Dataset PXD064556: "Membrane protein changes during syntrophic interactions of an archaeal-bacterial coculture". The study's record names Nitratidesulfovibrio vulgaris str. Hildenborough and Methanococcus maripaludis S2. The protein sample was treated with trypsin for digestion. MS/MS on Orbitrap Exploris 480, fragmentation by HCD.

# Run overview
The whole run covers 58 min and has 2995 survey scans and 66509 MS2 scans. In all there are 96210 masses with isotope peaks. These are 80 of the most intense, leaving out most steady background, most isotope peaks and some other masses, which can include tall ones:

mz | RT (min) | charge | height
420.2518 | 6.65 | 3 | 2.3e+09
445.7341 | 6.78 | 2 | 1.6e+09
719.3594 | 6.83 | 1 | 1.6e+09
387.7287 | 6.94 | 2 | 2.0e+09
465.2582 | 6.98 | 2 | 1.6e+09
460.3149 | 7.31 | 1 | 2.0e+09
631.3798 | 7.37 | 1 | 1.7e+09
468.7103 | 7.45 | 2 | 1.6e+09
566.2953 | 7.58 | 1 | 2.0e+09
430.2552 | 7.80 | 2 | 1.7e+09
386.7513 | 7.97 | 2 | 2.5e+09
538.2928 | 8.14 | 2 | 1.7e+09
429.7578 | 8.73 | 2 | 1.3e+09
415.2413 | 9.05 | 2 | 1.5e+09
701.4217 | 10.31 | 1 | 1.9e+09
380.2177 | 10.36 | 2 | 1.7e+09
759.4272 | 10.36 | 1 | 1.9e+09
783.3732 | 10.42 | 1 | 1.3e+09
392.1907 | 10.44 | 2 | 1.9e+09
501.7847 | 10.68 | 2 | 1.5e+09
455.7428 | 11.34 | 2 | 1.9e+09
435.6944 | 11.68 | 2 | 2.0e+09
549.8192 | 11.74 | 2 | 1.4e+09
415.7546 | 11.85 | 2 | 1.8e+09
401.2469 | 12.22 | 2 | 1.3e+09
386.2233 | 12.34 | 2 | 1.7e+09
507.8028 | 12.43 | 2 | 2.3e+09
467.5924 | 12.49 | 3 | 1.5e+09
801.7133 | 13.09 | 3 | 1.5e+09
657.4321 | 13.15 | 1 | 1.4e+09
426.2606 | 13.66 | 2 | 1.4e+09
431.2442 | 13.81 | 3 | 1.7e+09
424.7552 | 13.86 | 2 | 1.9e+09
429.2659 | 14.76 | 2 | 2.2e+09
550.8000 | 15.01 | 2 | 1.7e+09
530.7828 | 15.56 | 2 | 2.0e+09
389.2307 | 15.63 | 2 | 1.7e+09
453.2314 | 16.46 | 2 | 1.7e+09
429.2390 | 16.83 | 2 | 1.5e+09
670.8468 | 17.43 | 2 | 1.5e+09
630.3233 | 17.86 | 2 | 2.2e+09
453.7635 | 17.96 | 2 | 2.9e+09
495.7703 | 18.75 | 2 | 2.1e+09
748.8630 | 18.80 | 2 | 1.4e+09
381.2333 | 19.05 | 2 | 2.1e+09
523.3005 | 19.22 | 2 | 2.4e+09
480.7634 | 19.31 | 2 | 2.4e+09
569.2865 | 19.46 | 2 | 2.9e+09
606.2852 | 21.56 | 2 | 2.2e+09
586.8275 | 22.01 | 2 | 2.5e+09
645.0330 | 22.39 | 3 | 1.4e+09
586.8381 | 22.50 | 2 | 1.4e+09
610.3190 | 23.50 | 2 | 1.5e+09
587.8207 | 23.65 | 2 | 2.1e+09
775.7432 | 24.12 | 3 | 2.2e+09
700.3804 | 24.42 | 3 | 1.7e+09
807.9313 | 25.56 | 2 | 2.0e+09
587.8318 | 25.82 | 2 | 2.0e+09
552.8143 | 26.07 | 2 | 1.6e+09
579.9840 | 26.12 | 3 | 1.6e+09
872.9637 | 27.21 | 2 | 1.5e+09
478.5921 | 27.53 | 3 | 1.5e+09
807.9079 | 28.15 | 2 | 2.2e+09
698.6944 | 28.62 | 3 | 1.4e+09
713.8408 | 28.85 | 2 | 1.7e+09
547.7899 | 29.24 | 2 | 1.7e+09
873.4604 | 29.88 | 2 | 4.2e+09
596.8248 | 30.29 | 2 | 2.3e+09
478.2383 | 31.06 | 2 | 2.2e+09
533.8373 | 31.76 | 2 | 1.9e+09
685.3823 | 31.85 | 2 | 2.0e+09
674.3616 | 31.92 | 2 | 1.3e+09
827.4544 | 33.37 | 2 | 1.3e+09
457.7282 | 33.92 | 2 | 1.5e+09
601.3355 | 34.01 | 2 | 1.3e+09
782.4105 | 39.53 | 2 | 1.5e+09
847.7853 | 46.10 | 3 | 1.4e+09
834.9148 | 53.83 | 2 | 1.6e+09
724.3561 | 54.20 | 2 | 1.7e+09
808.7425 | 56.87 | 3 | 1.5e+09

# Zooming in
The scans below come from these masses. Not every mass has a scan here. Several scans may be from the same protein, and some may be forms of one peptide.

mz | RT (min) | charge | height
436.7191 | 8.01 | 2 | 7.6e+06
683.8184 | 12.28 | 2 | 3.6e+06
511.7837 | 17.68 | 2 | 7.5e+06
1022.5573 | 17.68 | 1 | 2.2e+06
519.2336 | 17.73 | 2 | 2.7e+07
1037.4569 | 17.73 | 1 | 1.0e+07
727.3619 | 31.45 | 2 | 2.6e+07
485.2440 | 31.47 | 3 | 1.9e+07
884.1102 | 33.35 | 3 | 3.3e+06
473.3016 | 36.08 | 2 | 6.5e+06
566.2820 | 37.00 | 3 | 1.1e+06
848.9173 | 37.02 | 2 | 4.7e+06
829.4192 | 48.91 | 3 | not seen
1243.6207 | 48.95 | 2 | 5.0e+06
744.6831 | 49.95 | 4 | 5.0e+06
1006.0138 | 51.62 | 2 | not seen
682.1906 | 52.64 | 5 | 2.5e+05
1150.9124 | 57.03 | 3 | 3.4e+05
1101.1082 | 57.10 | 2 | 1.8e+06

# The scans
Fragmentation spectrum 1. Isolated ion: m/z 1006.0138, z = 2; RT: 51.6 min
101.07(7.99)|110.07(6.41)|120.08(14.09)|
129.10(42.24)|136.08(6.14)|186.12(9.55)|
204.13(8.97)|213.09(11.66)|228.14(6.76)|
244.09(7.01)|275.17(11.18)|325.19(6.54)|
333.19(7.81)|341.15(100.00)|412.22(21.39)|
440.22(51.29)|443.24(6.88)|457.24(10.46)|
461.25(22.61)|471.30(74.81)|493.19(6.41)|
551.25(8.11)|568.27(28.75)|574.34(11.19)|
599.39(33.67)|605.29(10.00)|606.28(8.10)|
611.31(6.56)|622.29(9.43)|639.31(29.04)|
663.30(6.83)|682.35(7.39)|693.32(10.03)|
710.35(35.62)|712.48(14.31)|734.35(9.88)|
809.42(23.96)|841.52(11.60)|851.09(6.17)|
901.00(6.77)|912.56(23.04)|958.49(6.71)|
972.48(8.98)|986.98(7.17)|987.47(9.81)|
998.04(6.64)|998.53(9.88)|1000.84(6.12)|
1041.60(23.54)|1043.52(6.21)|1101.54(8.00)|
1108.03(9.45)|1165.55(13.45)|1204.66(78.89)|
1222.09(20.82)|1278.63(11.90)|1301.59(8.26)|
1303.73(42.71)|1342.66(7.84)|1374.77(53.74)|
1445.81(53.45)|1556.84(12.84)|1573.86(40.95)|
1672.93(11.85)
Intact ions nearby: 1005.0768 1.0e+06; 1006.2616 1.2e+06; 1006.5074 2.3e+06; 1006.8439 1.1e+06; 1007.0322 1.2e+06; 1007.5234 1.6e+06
Ions assigned: nothing assigned
Possible sequences: unknown

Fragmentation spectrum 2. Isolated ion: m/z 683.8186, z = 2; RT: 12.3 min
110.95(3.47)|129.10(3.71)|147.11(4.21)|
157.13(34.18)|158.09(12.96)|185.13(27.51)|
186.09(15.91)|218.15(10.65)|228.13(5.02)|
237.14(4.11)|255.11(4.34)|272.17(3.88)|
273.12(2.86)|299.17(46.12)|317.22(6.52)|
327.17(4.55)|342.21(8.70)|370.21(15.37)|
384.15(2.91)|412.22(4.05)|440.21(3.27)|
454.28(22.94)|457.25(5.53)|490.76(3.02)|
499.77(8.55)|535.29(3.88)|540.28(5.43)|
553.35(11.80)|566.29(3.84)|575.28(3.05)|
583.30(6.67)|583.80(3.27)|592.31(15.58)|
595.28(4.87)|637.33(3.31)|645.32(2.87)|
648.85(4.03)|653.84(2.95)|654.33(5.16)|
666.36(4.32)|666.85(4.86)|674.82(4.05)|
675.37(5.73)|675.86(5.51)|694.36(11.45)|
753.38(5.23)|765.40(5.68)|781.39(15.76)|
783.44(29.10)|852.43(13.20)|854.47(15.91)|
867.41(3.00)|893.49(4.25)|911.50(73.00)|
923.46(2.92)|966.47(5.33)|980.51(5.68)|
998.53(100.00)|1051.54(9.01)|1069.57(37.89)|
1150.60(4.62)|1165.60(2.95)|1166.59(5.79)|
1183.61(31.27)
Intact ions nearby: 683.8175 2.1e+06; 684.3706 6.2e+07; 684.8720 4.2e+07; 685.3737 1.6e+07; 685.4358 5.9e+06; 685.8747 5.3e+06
Ions assigned: y1-H2O at 129.10, y1 at 147.11, y2 at 218.15, y3 at 317.22, y5 at 535.29, parent-H2O(2+) at 674.82
Possible sequences:
#1 MTGENMPAMSVAK 30%
#2 something else 70%
From: L-cysteine desulfidase (MmarC7_0713, A6VH54, Methanococcus maripaludis), if the peptide is right
Probably co-isolated: ALNASGATEVHVAK, charge 2, m/z 684.37; its peaks: b2 at 185.13, b3 at 299.17, b4 at 370.21, y4 at 454.28, y5 at 553.35, y7 at 783.44, y8 at 854.47, y9 at 911.50, y10 at 998.53, y11 at 1069.57, y12 at 1183.61

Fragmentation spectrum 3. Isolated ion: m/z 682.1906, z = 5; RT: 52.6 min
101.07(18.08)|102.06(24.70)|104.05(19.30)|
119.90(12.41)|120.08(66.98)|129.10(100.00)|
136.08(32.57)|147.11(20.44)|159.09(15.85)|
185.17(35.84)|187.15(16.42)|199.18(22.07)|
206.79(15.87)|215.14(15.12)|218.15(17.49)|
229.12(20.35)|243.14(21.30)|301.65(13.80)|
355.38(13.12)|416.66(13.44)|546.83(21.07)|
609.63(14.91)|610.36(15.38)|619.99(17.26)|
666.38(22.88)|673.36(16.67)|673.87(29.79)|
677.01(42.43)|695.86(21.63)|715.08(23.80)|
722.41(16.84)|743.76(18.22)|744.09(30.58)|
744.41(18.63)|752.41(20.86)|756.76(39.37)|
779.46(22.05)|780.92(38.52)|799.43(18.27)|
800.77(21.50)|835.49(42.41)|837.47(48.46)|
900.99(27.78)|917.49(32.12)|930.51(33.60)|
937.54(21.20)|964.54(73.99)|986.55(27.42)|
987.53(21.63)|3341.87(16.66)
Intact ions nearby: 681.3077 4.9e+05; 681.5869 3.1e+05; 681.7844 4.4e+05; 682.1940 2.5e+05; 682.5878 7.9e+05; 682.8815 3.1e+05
Ions assigned: nothing assigned
Possible sequences: unknown

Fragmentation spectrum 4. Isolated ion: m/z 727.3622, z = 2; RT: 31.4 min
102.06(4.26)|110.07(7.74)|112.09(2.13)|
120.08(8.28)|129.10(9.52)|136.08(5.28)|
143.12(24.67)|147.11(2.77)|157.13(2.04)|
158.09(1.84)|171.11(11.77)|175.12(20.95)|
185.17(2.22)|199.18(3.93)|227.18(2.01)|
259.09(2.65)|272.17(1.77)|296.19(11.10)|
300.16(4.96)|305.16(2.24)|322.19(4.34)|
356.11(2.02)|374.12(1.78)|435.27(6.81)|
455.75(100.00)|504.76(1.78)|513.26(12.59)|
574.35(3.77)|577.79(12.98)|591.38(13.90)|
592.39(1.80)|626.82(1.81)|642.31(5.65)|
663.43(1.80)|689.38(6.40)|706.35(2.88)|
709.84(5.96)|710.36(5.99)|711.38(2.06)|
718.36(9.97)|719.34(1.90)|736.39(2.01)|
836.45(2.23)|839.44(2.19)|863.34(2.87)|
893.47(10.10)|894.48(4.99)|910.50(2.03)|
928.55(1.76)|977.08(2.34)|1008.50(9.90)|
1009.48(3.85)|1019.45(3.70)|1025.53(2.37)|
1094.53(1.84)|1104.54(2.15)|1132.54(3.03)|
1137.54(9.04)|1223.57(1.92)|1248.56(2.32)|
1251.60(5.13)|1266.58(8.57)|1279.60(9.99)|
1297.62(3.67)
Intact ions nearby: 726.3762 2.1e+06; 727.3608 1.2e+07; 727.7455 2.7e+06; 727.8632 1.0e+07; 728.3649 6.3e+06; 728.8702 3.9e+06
Ions assigned: E immonium at 102.06, R-NH3 immonium at 112.09, F immonium at 120.08, a2 at 143.12, y1-NH3 at 158.09, b2 at 171.11, y1 at 175.12, int EE at 259.09, b3 at 300.16, y2-NH3 at 305.16, y2 at 322.19, y3 at 435.27, y7(2+) at 455.75, y8(2+) at 513.26, y4-NH3 at 574.35, y9(2+) at 577.79, y4 at 591.38, y10(2+) at 642.31, y5-NH3 at 689.38, parent-H2O(2+) at 718.36, y6-NH3 at 836.45, y7-NH3 at 893.47, y7 at 910.50, y8-NH3 at 1008.50, b9 at 1019.45, a10 at 1104.54, b10 at 1132.54, y9-NH3 at 1137.54, a11 at 1251.60, y10-NH3 at 1266.58, b11 at 1279.60
Possible sequences:
#1 GIEEDGFDRIFR 99%
From: CBS domain protein (DVU_2516, Q728T6, Nitratidesulfovibrio vulgaris)

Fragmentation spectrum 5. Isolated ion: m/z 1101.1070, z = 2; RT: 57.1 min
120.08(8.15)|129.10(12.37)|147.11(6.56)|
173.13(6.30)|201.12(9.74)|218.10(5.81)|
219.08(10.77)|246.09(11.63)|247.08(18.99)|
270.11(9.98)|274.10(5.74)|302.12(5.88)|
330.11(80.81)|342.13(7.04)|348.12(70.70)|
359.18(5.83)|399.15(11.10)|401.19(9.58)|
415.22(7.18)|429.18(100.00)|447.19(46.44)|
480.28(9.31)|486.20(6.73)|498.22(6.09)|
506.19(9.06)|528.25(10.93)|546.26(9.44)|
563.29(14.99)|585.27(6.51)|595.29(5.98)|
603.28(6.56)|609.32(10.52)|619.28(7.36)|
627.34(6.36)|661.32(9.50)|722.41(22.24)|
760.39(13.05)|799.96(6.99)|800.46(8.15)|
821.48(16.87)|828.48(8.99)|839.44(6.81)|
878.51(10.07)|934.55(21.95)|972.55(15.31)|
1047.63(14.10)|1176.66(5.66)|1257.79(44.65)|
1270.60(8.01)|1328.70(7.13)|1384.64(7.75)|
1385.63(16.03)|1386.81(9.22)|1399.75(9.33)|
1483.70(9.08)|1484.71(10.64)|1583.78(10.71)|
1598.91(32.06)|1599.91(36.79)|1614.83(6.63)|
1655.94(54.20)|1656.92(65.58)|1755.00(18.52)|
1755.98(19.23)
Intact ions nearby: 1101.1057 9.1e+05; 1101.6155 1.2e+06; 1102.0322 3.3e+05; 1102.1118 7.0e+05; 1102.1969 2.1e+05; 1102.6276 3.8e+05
Ions assigned: F immonium at 120.08, y1-H2O at 129.10, y1 at 147.11, int TV-CO at 173.13, int TV at 201.12, a2 at 219.08, b2 at 247.08, int GPD at 270.11, b3-H2O at 330.11, int PDE at 342.13, b3 at 348.12, int GPDE at 399.15, b4-H2O at 429.18, b4 at 447.19, y4 at 480.28, b5-H2O at 528.25, b5 at 546.26, b6-H2O at 585.27, b6 at 603.28, y5 at 609.32, y6 at 722.41, y14(2+) at 799.96, y14(2+) isotope at 800.46, y7 at 821.48, y15(2+) at 828.48, y8 at 934.55, y9 at 1047.63, y11 at 1257.79, y12 at 1386.81, y14 at 1598.91, y14 isotope at 1599.91, y15 at 1655.94, y16 at 1755.00
Possible sequences:
#1 DMTVVGPDEPILLVLESFVK 90%
From: CBS domain protein (DVU_2516, Q728T6, Nitratidesulfovibrio vulgaris)
Probably co-isolated: MTSGEIVVNGDAGMYIGVEMK, charge 2, m/z 1101.03; its peaks: b5 at 506.19, y5 at 563.29, b6 at 619.28, y7 at 839.44, y14 at 1483.70

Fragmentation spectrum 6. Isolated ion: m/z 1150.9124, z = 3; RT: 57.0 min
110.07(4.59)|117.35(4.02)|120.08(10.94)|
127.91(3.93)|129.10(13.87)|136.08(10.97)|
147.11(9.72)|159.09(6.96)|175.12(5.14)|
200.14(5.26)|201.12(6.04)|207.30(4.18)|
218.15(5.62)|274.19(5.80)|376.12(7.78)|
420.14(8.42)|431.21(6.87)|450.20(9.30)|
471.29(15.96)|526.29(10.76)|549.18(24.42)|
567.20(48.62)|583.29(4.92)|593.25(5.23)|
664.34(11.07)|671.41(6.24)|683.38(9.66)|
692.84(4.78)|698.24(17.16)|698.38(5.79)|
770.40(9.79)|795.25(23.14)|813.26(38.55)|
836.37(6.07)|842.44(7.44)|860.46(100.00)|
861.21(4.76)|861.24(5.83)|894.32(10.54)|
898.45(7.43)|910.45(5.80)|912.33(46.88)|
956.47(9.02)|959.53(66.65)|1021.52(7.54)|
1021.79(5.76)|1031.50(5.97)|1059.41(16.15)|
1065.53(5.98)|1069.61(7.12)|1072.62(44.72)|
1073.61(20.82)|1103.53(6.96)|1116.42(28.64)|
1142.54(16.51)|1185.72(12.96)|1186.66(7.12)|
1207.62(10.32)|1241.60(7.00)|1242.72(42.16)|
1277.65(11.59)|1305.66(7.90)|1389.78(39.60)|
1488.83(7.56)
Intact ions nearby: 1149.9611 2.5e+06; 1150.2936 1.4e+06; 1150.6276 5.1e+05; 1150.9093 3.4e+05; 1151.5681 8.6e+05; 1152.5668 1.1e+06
Ions assigned: y1-H2O at 129.10, Y immonium at 136.08, y1 at 147.11, y2-H2O at 200.14, y2-NH3 at 201.12, y2 at 218.15, y5 at 471.29, b6 at 593.25, y7 at 683.38, y8 at 770.40, y10 at 956.47, y12 at 1142.54, y13 at 1241.60, a13 at 1277.65, b13 at 1305.66
Possible sequences:
#1 DYVGSAIESALAQTYADLEIVVADDASPDPGVAK 90%
From: Glycosyltransferase 2-like domain-containing protein (DVU_0552, Q72EM5, Nitratidesulfovibrio vulgaris)

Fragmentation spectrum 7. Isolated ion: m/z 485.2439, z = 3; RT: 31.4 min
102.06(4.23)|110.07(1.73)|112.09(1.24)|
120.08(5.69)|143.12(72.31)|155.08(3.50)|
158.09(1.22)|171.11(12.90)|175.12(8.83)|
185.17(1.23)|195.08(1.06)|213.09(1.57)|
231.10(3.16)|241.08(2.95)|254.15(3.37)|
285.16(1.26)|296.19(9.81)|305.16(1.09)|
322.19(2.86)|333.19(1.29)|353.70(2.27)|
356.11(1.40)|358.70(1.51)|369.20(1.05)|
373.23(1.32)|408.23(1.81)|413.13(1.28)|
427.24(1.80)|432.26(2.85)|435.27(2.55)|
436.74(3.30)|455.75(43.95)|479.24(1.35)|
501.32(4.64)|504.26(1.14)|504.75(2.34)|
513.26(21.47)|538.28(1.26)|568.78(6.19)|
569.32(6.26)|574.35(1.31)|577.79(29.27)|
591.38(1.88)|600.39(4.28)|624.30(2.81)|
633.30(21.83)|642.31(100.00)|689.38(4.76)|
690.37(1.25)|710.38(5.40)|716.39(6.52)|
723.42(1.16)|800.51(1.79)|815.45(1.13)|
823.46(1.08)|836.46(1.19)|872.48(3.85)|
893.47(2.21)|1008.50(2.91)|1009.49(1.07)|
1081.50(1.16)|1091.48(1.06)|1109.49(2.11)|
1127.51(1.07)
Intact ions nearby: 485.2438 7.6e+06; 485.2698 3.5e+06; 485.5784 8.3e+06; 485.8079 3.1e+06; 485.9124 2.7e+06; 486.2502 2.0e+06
The same neutral mass as scan 4, in a different charge state and at about the same time. The peaks in common include scan 4's y1, y2, y3, y4, y7(2+), y8(2+), y9(2+) and y10(2+).
Ions assigned: E immonium at 102.06, R-NH3 immonium at 112.09, F immonium at 120.08, a2 at 143.12, y1-NH3 at 158.09, b2 at 171.11, y1 at 175.12, y4(2+) at 296.19, y2-NH3 at 305.16, y2 at 322.19, y5(2+) at 353.70, y6(2+) at 427.24, y3 at 435.27, y7(2+) at 455.75, parent-H2O(3+) at 479.24, y8-H2O(2+) at 504.26, y8-NH3(2+) at 504.75, y8(2+) at 513.26, y9-H2O(2+) at 568.78, y4-NH3 at 574.35, y9(2+) at 577.79, y4 at 591.38, y10-H2O(2+) at 633.30, y10(2+) at 642.31, y5-NH3 at 689.38, y7-NH3 at 893.47
Possible sequences:
#1 GIEEDGFDRIFR 99%
From: CBS domain protein (DVU_2516, Q728T6, Nitratidesulfovibrio vulgaris)

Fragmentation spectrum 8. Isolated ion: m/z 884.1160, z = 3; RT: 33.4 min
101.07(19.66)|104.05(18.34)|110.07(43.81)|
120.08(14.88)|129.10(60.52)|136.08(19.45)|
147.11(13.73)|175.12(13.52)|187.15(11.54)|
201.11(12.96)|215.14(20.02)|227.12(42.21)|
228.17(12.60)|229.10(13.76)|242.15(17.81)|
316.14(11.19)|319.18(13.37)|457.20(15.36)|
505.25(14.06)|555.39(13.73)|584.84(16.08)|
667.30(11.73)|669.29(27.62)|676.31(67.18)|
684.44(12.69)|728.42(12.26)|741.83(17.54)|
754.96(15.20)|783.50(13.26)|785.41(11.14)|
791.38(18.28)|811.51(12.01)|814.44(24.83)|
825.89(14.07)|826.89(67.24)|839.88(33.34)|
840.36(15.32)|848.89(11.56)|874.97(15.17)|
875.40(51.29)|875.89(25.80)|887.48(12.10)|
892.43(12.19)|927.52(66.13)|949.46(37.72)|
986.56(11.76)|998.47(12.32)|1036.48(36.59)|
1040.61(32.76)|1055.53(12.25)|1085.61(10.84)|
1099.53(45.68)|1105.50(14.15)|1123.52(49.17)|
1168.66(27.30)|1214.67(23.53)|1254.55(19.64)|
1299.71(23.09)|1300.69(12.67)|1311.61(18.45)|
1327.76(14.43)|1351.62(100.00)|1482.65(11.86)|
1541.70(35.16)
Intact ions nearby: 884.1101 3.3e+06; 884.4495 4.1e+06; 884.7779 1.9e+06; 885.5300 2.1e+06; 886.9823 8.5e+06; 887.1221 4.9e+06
Ions assigned: Q immonium at 101.07, M immonium at 104.05, y1 at 175.12, int MP-CO at 201.11, int MP at 229.10, int LQ at 242.15, int PMS at 316.14, y3 at 319.18, y4 at 505.25, b11(2+) at 584.84, y13-H2O(2+) at 667.30, y13(2+) at 676.31, y14(2+) at 741.83, y7 at 791.38, b8 at 814.44, y8-NH3 at 875.40, y8 at 892.43, b9 at 927.52, y9 at 949.46, y10 at 1036.48, b10 at 1040.61, y11-H2O at 1105.50, y11 at 1123.52, b11 at 1168.66, y12 at 1254.55, b12 at 1299.71, y13 at 1351.62, y14 at 1482.65
Possible sequences:
#1 LSALKGDEILQMPMSSGTTNAWGSR 90%
From: Acetyl-CoA decarbonylase/synthase complex subunit delta (cdhD, Q6LYL0, Methanococcus maripaludis)
Probably co-isolated: TIVKIEVVDGKVNILE, charge 2, m/z 885.03; its peaks: b2 at 215.14, b5 at 555.39, b6 at 684.44, b7 at 783.50, y8 at 887.48, y9 at 986.56, y11 at 1214.67, y12 at 1327.76

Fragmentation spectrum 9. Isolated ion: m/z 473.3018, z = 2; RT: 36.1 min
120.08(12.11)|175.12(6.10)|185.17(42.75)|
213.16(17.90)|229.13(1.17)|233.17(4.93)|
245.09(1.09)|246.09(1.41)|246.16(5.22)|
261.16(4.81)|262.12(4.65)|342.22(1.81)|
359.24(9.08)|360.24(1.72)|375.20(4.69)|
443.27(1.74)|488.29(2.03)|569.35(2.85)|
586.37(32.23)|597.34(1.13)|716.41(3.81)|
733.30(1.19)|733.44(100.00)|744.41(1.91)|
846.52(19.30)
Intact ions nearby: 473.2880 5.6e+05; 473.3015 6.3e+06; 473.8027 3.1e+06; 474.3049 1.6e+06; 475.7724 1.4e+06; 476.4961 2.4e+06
Ions assigned: F immonium at 120.08, y1 at 175.12, a2 at 185.17, b2 at 213.16, y2-NH3 at 229.13, int LF-CO at 233.17, y2 at 246.16, int LF at 261.16, int FN at 262.12, b3-H2O at 342.22, y3 at 359.24, int LFN at 375.20, int LFNL at 488.29, b5-H2O at 569.35, y5 at 586.37, y6-NH3 at 716.41, y6 at 733.44, y7 at 846.52
Possible sequences:
#1 VLFNLLAR 99%
From: Glycosyltransferase 2-like domain-containing protein (DVU_0552, Q72EM5, Nitratidesulfovibrio vulgaris)

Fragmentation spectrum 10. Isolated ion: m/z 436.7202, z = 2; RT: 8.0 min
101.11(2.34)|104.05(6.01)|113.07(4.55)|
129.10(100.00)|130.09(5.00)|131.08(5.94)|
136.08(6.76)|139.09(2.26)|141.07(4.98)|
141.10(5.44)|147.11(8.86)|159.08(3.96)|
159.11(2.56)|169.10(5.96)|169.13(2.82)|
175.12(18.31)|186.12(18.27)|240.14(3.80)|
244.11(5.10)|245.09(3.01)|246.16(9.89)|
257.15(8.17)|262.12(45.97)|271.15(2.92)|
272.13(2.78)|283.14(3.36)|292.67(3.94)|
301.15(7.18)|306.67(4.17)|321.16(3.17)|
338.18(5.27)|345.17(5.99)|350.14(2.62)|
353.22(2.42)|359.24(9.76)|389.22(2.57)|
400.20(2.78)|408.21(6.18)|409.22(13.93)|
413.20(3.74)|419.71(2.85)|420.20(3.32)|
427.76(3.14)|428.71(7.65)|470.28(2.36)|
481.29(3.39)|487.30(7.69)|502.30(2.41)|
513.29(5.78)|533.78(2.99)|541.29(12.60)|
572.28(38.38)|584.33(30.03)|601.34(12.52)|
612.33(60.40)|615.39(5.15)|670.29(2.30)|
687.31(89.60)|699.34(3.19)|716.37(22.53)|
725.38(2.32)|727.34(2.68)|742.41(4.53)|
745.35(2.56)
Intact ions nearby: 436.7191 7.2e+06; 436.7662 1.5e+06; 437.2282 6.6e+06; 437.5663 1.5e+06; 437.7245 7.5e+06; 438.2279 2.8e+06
Ions assigned: K immonium at 101.11, Y immonium at 136.08, b2-NH3 at 169.10, y1 at 175.12, b2 at 186.12, b3-H2O at 283.14, b3 at 301.15, y2-NH3 at 321.16, y2 at 338.18, int DYA at 350.14, y6(2+) at 408.21, y3 at 409.22, y4 at 572.28, y5-NH3 at 670.29, y5 at 687.31
Possible sequences:
#1 GKDYAYR 99%
From: Glycosyltransferase 2-like domain-containing protein (DVU_0552, Q72EM5, Nitratidesulfovibrio vulgaris)

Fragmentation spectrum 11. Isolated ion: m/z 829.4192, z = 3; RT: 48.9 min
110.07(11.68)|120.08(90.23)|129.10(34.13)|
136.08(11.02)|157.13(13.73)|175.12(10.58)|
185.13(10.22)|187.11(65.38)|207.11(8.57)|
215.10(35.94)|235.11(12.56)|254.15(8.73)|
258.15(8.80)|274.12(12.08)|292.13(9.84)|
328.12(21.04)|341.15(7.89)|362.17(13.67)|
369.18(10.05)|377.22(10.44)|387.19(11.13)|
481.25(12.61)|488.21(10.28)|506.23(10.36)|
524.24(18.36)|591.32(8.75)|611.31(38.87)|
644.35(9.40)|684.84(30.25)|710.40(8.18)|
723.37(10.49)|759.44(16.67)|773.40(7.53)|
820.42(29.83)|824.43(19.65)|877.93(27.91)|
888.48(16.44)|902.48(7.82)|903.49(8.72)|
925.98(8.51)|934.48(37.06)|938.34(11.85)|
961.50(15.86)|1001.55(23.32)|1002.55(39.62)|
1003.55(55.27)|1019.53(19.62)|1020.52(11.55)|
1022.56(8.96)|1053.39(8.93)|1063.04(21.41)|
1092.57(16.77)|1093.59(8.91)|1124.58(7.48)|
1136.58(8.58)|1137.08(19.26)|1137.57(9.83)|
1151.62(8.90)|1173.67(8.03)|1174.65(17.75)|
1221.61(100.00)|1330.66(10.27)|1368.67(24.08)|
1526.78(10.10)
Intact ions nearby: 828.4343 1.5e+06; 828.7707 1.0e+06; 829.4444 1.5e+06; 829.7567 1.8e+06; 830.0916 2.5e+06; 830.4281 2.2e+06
Ions assigned: H immonium at 110.07, F immonium at 120.08, Y immonium at 136.08, y1 at 175.12, a2 at 187.11, int FS-CO at 207.11, b2 at 215.10, int FS at 235.11, int SGI at 258.15, int FSG-H2O at 274.12, int FSG at 292.13, b3 at 362.17, y8(2+) at 481.25, b5-H2O at 488.21, b5 at 506.23, y10(2+) at 611.31, y11(2+) at 684.84, y14(2+) at 820.42, y7 at 824.43, y15(2+) at 877.93, y16(2+) at 934.48, y8 at 961.50, y18(2+) at 1019.53, y19(2+) at 1063.04, y20(2+) at 1136.58, y20(2+) isotope at 1137.08, y10 at 1221.61, y11 at 1368.67
Possible sequences:
#1 DVFSGILDGTLFPYHNATLYSR 99%
From: Glycosyltransferase 2-like domain-containing protein (DVU_0552, Q72EM5, Nitratidesulfovibrio vulgaris)

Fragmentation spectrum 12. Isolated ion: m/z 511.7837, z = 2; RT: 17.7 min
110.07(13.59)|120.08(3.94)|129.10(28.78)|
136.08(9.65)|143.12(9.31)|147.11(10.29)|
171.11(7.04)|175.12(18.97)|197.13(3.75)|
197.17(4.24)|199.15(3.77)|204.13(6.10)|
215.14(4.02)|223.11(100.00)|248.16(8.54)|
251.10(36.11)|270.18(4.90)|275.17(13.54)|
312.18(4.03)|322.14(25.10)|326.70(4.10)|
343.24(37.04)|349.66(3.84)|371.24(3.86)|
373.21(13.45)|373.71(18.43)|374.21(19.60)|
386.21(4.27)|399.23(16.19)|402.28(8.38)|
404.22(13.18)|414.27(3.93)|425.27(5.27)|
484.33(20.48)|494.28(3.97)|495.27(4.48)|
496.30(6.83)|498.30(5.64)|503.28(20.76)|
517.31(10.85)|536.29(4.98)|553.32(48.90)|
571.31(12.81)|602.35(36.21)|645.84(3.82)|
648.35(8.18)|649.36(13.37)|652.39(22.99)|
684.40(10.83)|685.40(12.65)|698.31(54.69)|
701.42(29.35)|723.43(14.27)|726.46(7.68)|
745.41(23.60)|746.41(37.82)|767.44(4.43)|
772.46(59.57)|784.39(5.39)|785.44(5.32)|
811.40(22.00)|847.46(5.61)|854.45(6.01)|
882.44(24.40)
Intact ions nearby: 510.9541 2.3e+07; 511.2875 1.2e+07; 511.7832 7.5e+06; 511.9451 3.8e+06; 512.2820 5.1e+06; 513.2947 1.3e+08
Ions assigned: y1-H2O at 129.10, Y immonium at 136.08, y1 at 147.11, y2 at 204.13, a2 at 223.11, b2 at 251.10, int AVV at 270.18, y3 at 275.17, b3 at 322.14, y4-H2O at 386.21, y4 at 404.22, y5 at 503.28, y6 at 602.35, y7-NH3 at 684.40, y7 at 701.42, y8 at 772.46
Possible sequences:
#1 SYAVVVEAGK 99%
From: CBS domain protein (DVU_2516, Q728T6, Nitratidesulfovibrio vulgaris)
Probably co-isolated: KLEAELTPMDKVR, charge 3, m/z 510.62; its peaks: y1 at 175.12, y3 at 402.28, y4 at 517.31, b5 at 571.31, y5 at 648.35, y6 at 745.41, b7 at 785.44

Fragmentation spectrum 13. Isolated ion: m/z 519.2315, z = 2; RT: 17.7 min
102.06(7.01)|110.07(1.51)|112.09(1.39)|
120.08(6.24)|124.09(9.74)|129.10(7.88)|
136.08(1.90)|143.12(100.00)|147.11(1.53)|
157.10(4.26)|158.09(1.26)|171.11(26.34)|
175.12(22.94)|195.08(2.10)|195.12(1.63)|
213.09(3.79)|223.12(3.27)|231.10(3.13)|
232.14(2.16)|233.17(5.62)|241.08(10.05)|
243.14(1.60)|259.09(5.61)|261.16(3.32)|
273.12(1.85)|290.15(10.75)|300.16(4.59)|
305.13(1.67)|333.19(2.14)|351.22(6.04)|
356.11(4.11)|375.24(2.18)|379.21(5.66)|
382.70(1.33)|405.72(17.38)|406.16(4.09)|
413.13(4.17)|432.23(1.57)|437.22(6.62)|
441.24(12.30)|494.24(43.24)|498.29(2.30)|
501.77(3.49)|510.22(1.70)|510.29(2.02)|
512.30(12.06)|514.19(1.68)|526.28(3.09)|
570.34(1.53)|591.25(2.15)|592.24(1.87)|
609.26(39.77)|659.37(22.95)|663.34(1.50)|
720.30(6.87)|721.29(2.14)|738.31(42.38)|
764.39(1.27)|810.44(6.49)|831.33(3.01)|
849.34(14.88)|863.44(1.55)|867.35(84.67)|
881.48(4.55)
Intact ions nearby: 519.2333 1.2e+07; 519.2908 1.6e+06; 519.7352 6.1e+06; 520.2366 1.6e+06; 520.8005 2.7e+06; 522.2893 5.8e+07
Compared with scan 4, the neutral mass is about 416.26 Da lighter. The peaks in common include that scan's b2, b3 and y1. Moved by the same mass, divided by the ion's charge: scan 4's y7 to 494.24 (y4 here), y8(2+) to 305.13 (y5(2+) here).
Ions assigned: E immonium at 102.06, R-NH3 immonium at 112.09, F immonium at 120.08, a2 at 143.12, y1-NH3 at 158.09, b2 at 171.11, y1 at 175.12, int EE-CO at 231.10, int EE-H2O at 241.08, int IE at 243.14, int EE at 259.09, y2-NH3 at 273.12, y2 at 290.15, b3 at 300.16, y5(2+) at 305.13, y3 at 437.22, y4 at 494.24, parent-H2O(2+) at 510.22, y5-H2O at 591.25, y5-NH3 at 592.24, y5 at 609.26, y6-H2O at 720.30, y6-NH3 at 721.29, y6 at 738.31, y7-H2O at 849.34, y7 at 867.35
Possible sequences:
#1 GIEEDGFDR 99%
From: CBS domain protein (DVU_2516, Q728T6, Nitratidesulfovibrio vulgaris)

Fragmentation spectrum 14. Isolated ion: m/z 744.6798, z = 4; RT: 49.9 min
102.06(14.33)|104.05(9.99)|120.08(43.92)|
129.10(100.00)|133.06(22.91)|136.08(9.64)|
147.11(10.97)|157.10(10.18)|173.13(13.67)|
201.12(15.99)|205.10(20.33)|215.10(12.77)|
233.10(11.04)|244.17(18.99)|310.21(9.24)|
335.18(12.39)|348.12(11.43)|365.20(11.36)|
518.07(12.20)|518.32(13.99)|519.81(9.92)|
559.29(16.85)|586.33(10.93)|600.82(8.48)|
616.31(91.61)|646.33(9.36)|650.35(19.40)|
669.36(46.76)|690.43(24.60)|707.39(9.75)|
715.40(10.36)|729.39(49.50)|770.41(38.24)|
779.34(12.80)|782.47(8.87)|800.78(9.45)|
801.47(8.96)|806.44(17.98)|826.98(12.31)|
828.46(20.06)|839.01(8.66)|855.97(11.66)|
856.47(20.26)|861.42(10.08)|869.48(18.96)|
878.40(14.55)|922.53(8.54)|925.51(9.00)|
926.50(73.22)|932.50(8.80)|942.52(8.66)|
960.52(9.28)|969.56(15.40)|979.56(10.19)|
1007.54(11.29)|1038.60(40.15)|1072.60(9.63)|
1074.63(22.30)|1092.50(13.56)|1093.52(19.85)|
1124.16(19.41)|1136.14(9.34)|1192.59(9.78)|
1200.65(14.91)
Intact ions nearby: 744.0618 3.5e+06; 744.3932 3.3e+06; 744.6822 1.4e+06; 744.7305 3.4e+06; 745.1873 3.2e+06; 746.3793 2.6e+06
Ions assigned: E immonium at 102.06, y1-H2O at 129.10, y1 at 147.11, a2 at 173.13, b2 at 201.12, y2 at 244.17, int VPL at 310.21, y8(2+) at 365.20, y11(2+) at 519.81, y6 at 559.29, b6 at 586.33, b11(2+) at 600.82, y7 at 616.31, b12(2+) at 650.35, y8 at 729.39, y16(2+) at 782.47, b15(2+) at 806.44, y9 at 828.46, y17(2+) at 839.01, b16(2+) at 855.97, b16(2+) isotope at 856.47, b9-NH3 at 925.51, b9 at 942.52, b18(2+) at 969.56, y11 at 1038.60, b20(2+) at 1074.63, b21(2+) at 1124.16
Possible sequences:
#1 SLKDAAKDLEEVLQAVKVPLVIGGSGNPK 99%
From: Acetyl-CoA decarbonylase/synthase complex subunit delta (cdhD, Q6LYL0, Methanococcus maripaludis)

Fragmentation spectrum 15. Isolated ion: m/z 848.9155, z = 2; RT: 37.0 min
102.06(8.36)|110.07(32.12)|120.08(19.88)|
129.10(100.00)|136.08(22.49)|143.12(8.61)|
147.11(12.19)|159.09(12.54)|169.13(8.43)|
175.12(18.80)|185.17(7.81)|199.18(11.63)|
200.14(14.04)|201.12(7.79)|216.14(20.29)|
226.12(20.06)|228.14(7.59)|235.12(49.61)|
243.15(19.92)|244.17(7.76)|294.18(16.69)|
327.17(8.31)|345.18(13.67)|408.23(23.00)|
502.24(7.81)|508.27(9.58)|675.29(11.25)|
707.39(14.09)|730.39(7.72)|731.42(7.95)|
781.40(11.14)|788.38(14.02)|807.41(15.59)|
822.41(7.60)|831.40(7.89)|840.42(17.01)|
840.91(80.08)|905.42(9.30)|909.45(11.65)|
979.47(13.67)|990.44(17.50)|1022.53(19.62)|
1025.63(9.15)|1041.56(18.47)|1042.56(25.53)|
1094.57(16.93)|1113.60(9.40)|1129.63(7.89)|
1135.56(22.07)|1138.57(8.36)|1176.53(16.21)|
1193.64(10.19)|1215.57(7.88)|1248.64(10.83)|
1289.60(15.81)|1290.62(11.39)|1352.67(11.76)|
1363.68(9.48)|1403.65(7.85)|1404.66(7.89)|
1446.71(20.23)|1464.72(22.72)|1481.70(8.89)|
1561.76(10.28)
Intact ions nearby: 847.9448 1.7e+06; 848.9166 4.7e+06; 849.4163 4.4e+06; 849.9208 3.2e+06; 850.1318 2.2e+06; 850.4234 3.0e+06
Ions assigned: E immonium at 102.06, F immonium at 120.08, W immonium at 159.09, b2 at 216.14, y2 at 294.18, b3-H2O at 327.17, b3 at 345.18, y3 at 408.23, b6 at 675.29, y5 at 707.39, b7 at 788.38, y6 at 822.41, y7 at 909.45, b9 at 990.44, y8 at 1022.53, b10 at 1176.53, b11 at 1289.60, y11 at 1352.67, b12 at 1403.65, b12 isotope at 1404.66, y12 at 1481.70
Possible sequences:
#1 SKESQDISDWINKF 99%
From: Acetyl-CoA decarbonylase/synthase complex subunit delta (cdhD, Q6LYL0, Methanococcus maripaludis)

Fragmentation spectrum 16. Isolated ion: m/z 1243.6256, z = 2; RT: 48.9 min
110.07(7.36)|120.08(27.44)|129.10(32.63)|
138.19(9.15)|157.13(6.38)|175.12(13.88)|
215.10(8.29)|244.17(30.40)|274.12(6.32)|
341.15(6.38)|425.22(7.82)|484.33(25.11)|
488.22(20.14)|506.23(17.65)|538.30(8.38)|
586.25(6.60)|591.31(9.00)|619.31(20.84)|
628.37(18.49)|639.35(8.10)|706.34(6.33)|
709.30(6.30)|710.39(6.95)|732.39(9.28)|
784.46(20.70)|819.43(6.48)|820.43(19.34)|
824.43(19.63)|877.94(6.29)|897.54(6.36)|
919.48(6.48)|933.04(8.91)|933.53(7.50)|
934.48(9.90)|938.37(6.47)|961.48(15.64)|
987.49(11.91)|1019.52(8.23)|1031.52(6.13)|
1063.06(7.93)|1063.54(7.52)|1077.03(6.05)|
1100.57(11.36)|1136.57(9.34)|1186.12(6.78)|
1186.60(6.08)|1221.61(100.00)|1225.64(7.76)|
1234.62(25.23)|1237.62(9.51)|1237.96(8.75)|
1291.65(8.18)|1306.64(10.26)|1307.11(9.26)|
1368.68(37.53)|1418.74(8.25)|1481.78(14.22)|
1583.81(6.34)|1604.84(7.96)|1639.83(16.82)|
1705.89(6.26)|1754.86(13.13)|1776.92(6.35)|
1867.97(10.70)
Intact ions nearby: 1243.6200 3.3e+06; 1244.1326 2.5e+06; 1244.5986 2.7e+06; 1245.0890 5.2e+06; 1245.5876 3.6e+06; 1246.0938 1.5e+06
The same neutral mass as scan 11, in a different charge state and at about the same time. Recurring here: scan 11's y8, y10, y11, y14(2+), y15(2+), y16(2+), y18(2+) and y20(2+).
Ions assigned: H immonium at 110.07, F immonium at 120.08, y1 at 175.12, b2 at 215.10, y3 at 425.22, b5-H2O at 488.22, b5 at 506.23, y4 at 538.30, a6 at 591.31, b6 at 619.31, y5 at 639.35, y6 at 710.39, b7 at 732.39, y14(2+) at 820.43, y7 at 824.43, y15(2+) at 877.94, y16(2+) at 934.48, y8 at 961.48, b10-H2O at 987.49, y18(2+) at 1019.52, b19(2+) at 1031.52, b11-H2O at 1100.57, y20(2+) at 1136.57, y21(2+) at 1186.12, y10 at 1221.61, parent-H2O(2+) at 1234.62, y11 at 1368.68, y12 at 1481.78, y14 at 1639.83, y15 at 1754.86, y16 at 1867.97
Possible sequences:
#1 DVFSGILDGTLFPYHNATLYSR 99%
From: Glycosyltransferase 2-like domain-containing protein (DVU_0552, Q72EM5, Nitratidesulfovibrio vulgaris)
Probably co-isolated: DGFGFNAATGEYEDLIGVGVIDPK, charge 2, m/z 1242.61; its peaks: y2 at 244.17, y6 at 628.37, b7 at 709.30, y8 at 784.46, y9 at 897.54

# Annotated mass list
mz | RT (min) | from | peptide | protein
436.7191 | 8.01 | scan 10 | GKDYAYR | Glycosyltransferase 2-like domain-containing protein (Q72EM5)
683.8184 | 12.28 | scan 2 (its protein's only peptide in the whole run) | MTGENMPAMSVAK (only a guess) | MmarC7_0713, if the peptide is right (rests on one peptide)
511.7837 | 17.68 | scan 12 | SYAVVVEAGK | CBS domain protein (Q728T6)
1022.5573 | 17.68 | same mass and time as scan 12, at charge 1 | SYAVVVEAGK | CBS domain protein (Q728T6)
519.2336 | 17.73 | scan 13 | GIEEDGFDR | CBS domain protein (Q728T6)
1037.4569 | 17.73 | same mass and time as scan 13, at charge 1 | GIEEDGFDR | CBS domain protein (Q728T6)
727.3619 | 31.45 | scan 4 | GIEEDGFDRIFR | CBS domain protein (Q728T6)
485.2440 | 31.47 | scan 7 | GIEEDGFDRIFR | CBS domain protein (Q728T6)
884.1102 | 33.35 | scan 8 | LSALKGDEILQMPMSSGTTNAWGSR | cdhD
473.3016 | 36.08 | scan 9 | VLFNLLAR | Glycosyltransferase 2-like domain-containing protein (Q72EM5)
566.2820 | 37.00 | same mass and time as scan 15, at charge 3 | SKESQDISDWINKF | cdhD
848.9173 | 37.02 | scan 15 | SKESQDISDWINKF | cdhD
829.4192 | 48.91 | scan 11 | DVFSGILDGTLFPYHNATLYSR | Glycosyltransferase 2-like domain-containing protein (Q72EM5)
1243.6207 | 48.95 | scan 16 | DVFSGILDGTLFPYHNATLYSR | Glycosyltransferase 2-like domain-containing protein (Q72EM5)
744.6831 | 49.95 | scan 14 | SLKDAAKDLEEVLQAVKVPLVIGGSGNPK | cdhD
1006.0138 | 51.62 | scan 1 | unknown | -
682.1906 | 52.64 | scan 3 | unknown | -
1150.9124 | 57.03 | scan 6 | DYVGSAIESALAQTYADLEIVVADDASPDPGVAK | Glycosyltransferase 2-like domain-containing protein (Q72EM5)
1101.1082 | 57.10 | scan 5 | DMTVVGPDEPILLVLESFVK | CBS domain protein (Q728T6)

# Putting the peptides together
- Scans 4, 5, 7, 12 and 13: 4 peptides of CBS domain protein (DVU_2516, Q728T6, Nitratidesulfovibrio vulgaris). These scans cover residues 78-89, 107-126 and 130-139 of its 161 residues.
- Scans 6, 9, 10, 11 and 16: 4 peptides of Glycosyltransferase 2-like domain-containing protein (DVU_0552, Q72EM5, Nitratidesulfovibrio vulgaris). These scans cover residues 14-47, 147-168, 262-268 and 303-310 of its 321 residues.
- Scans 8, 14 and 15: 3 peptides of Acetyl-CoA decarbonylase/synthase complex subunit delta (cdhD, Q6LYL0, Methanococcus maripaludis). These scans cover residues 164-192, 288-312 and 371-384 of its 384 residues.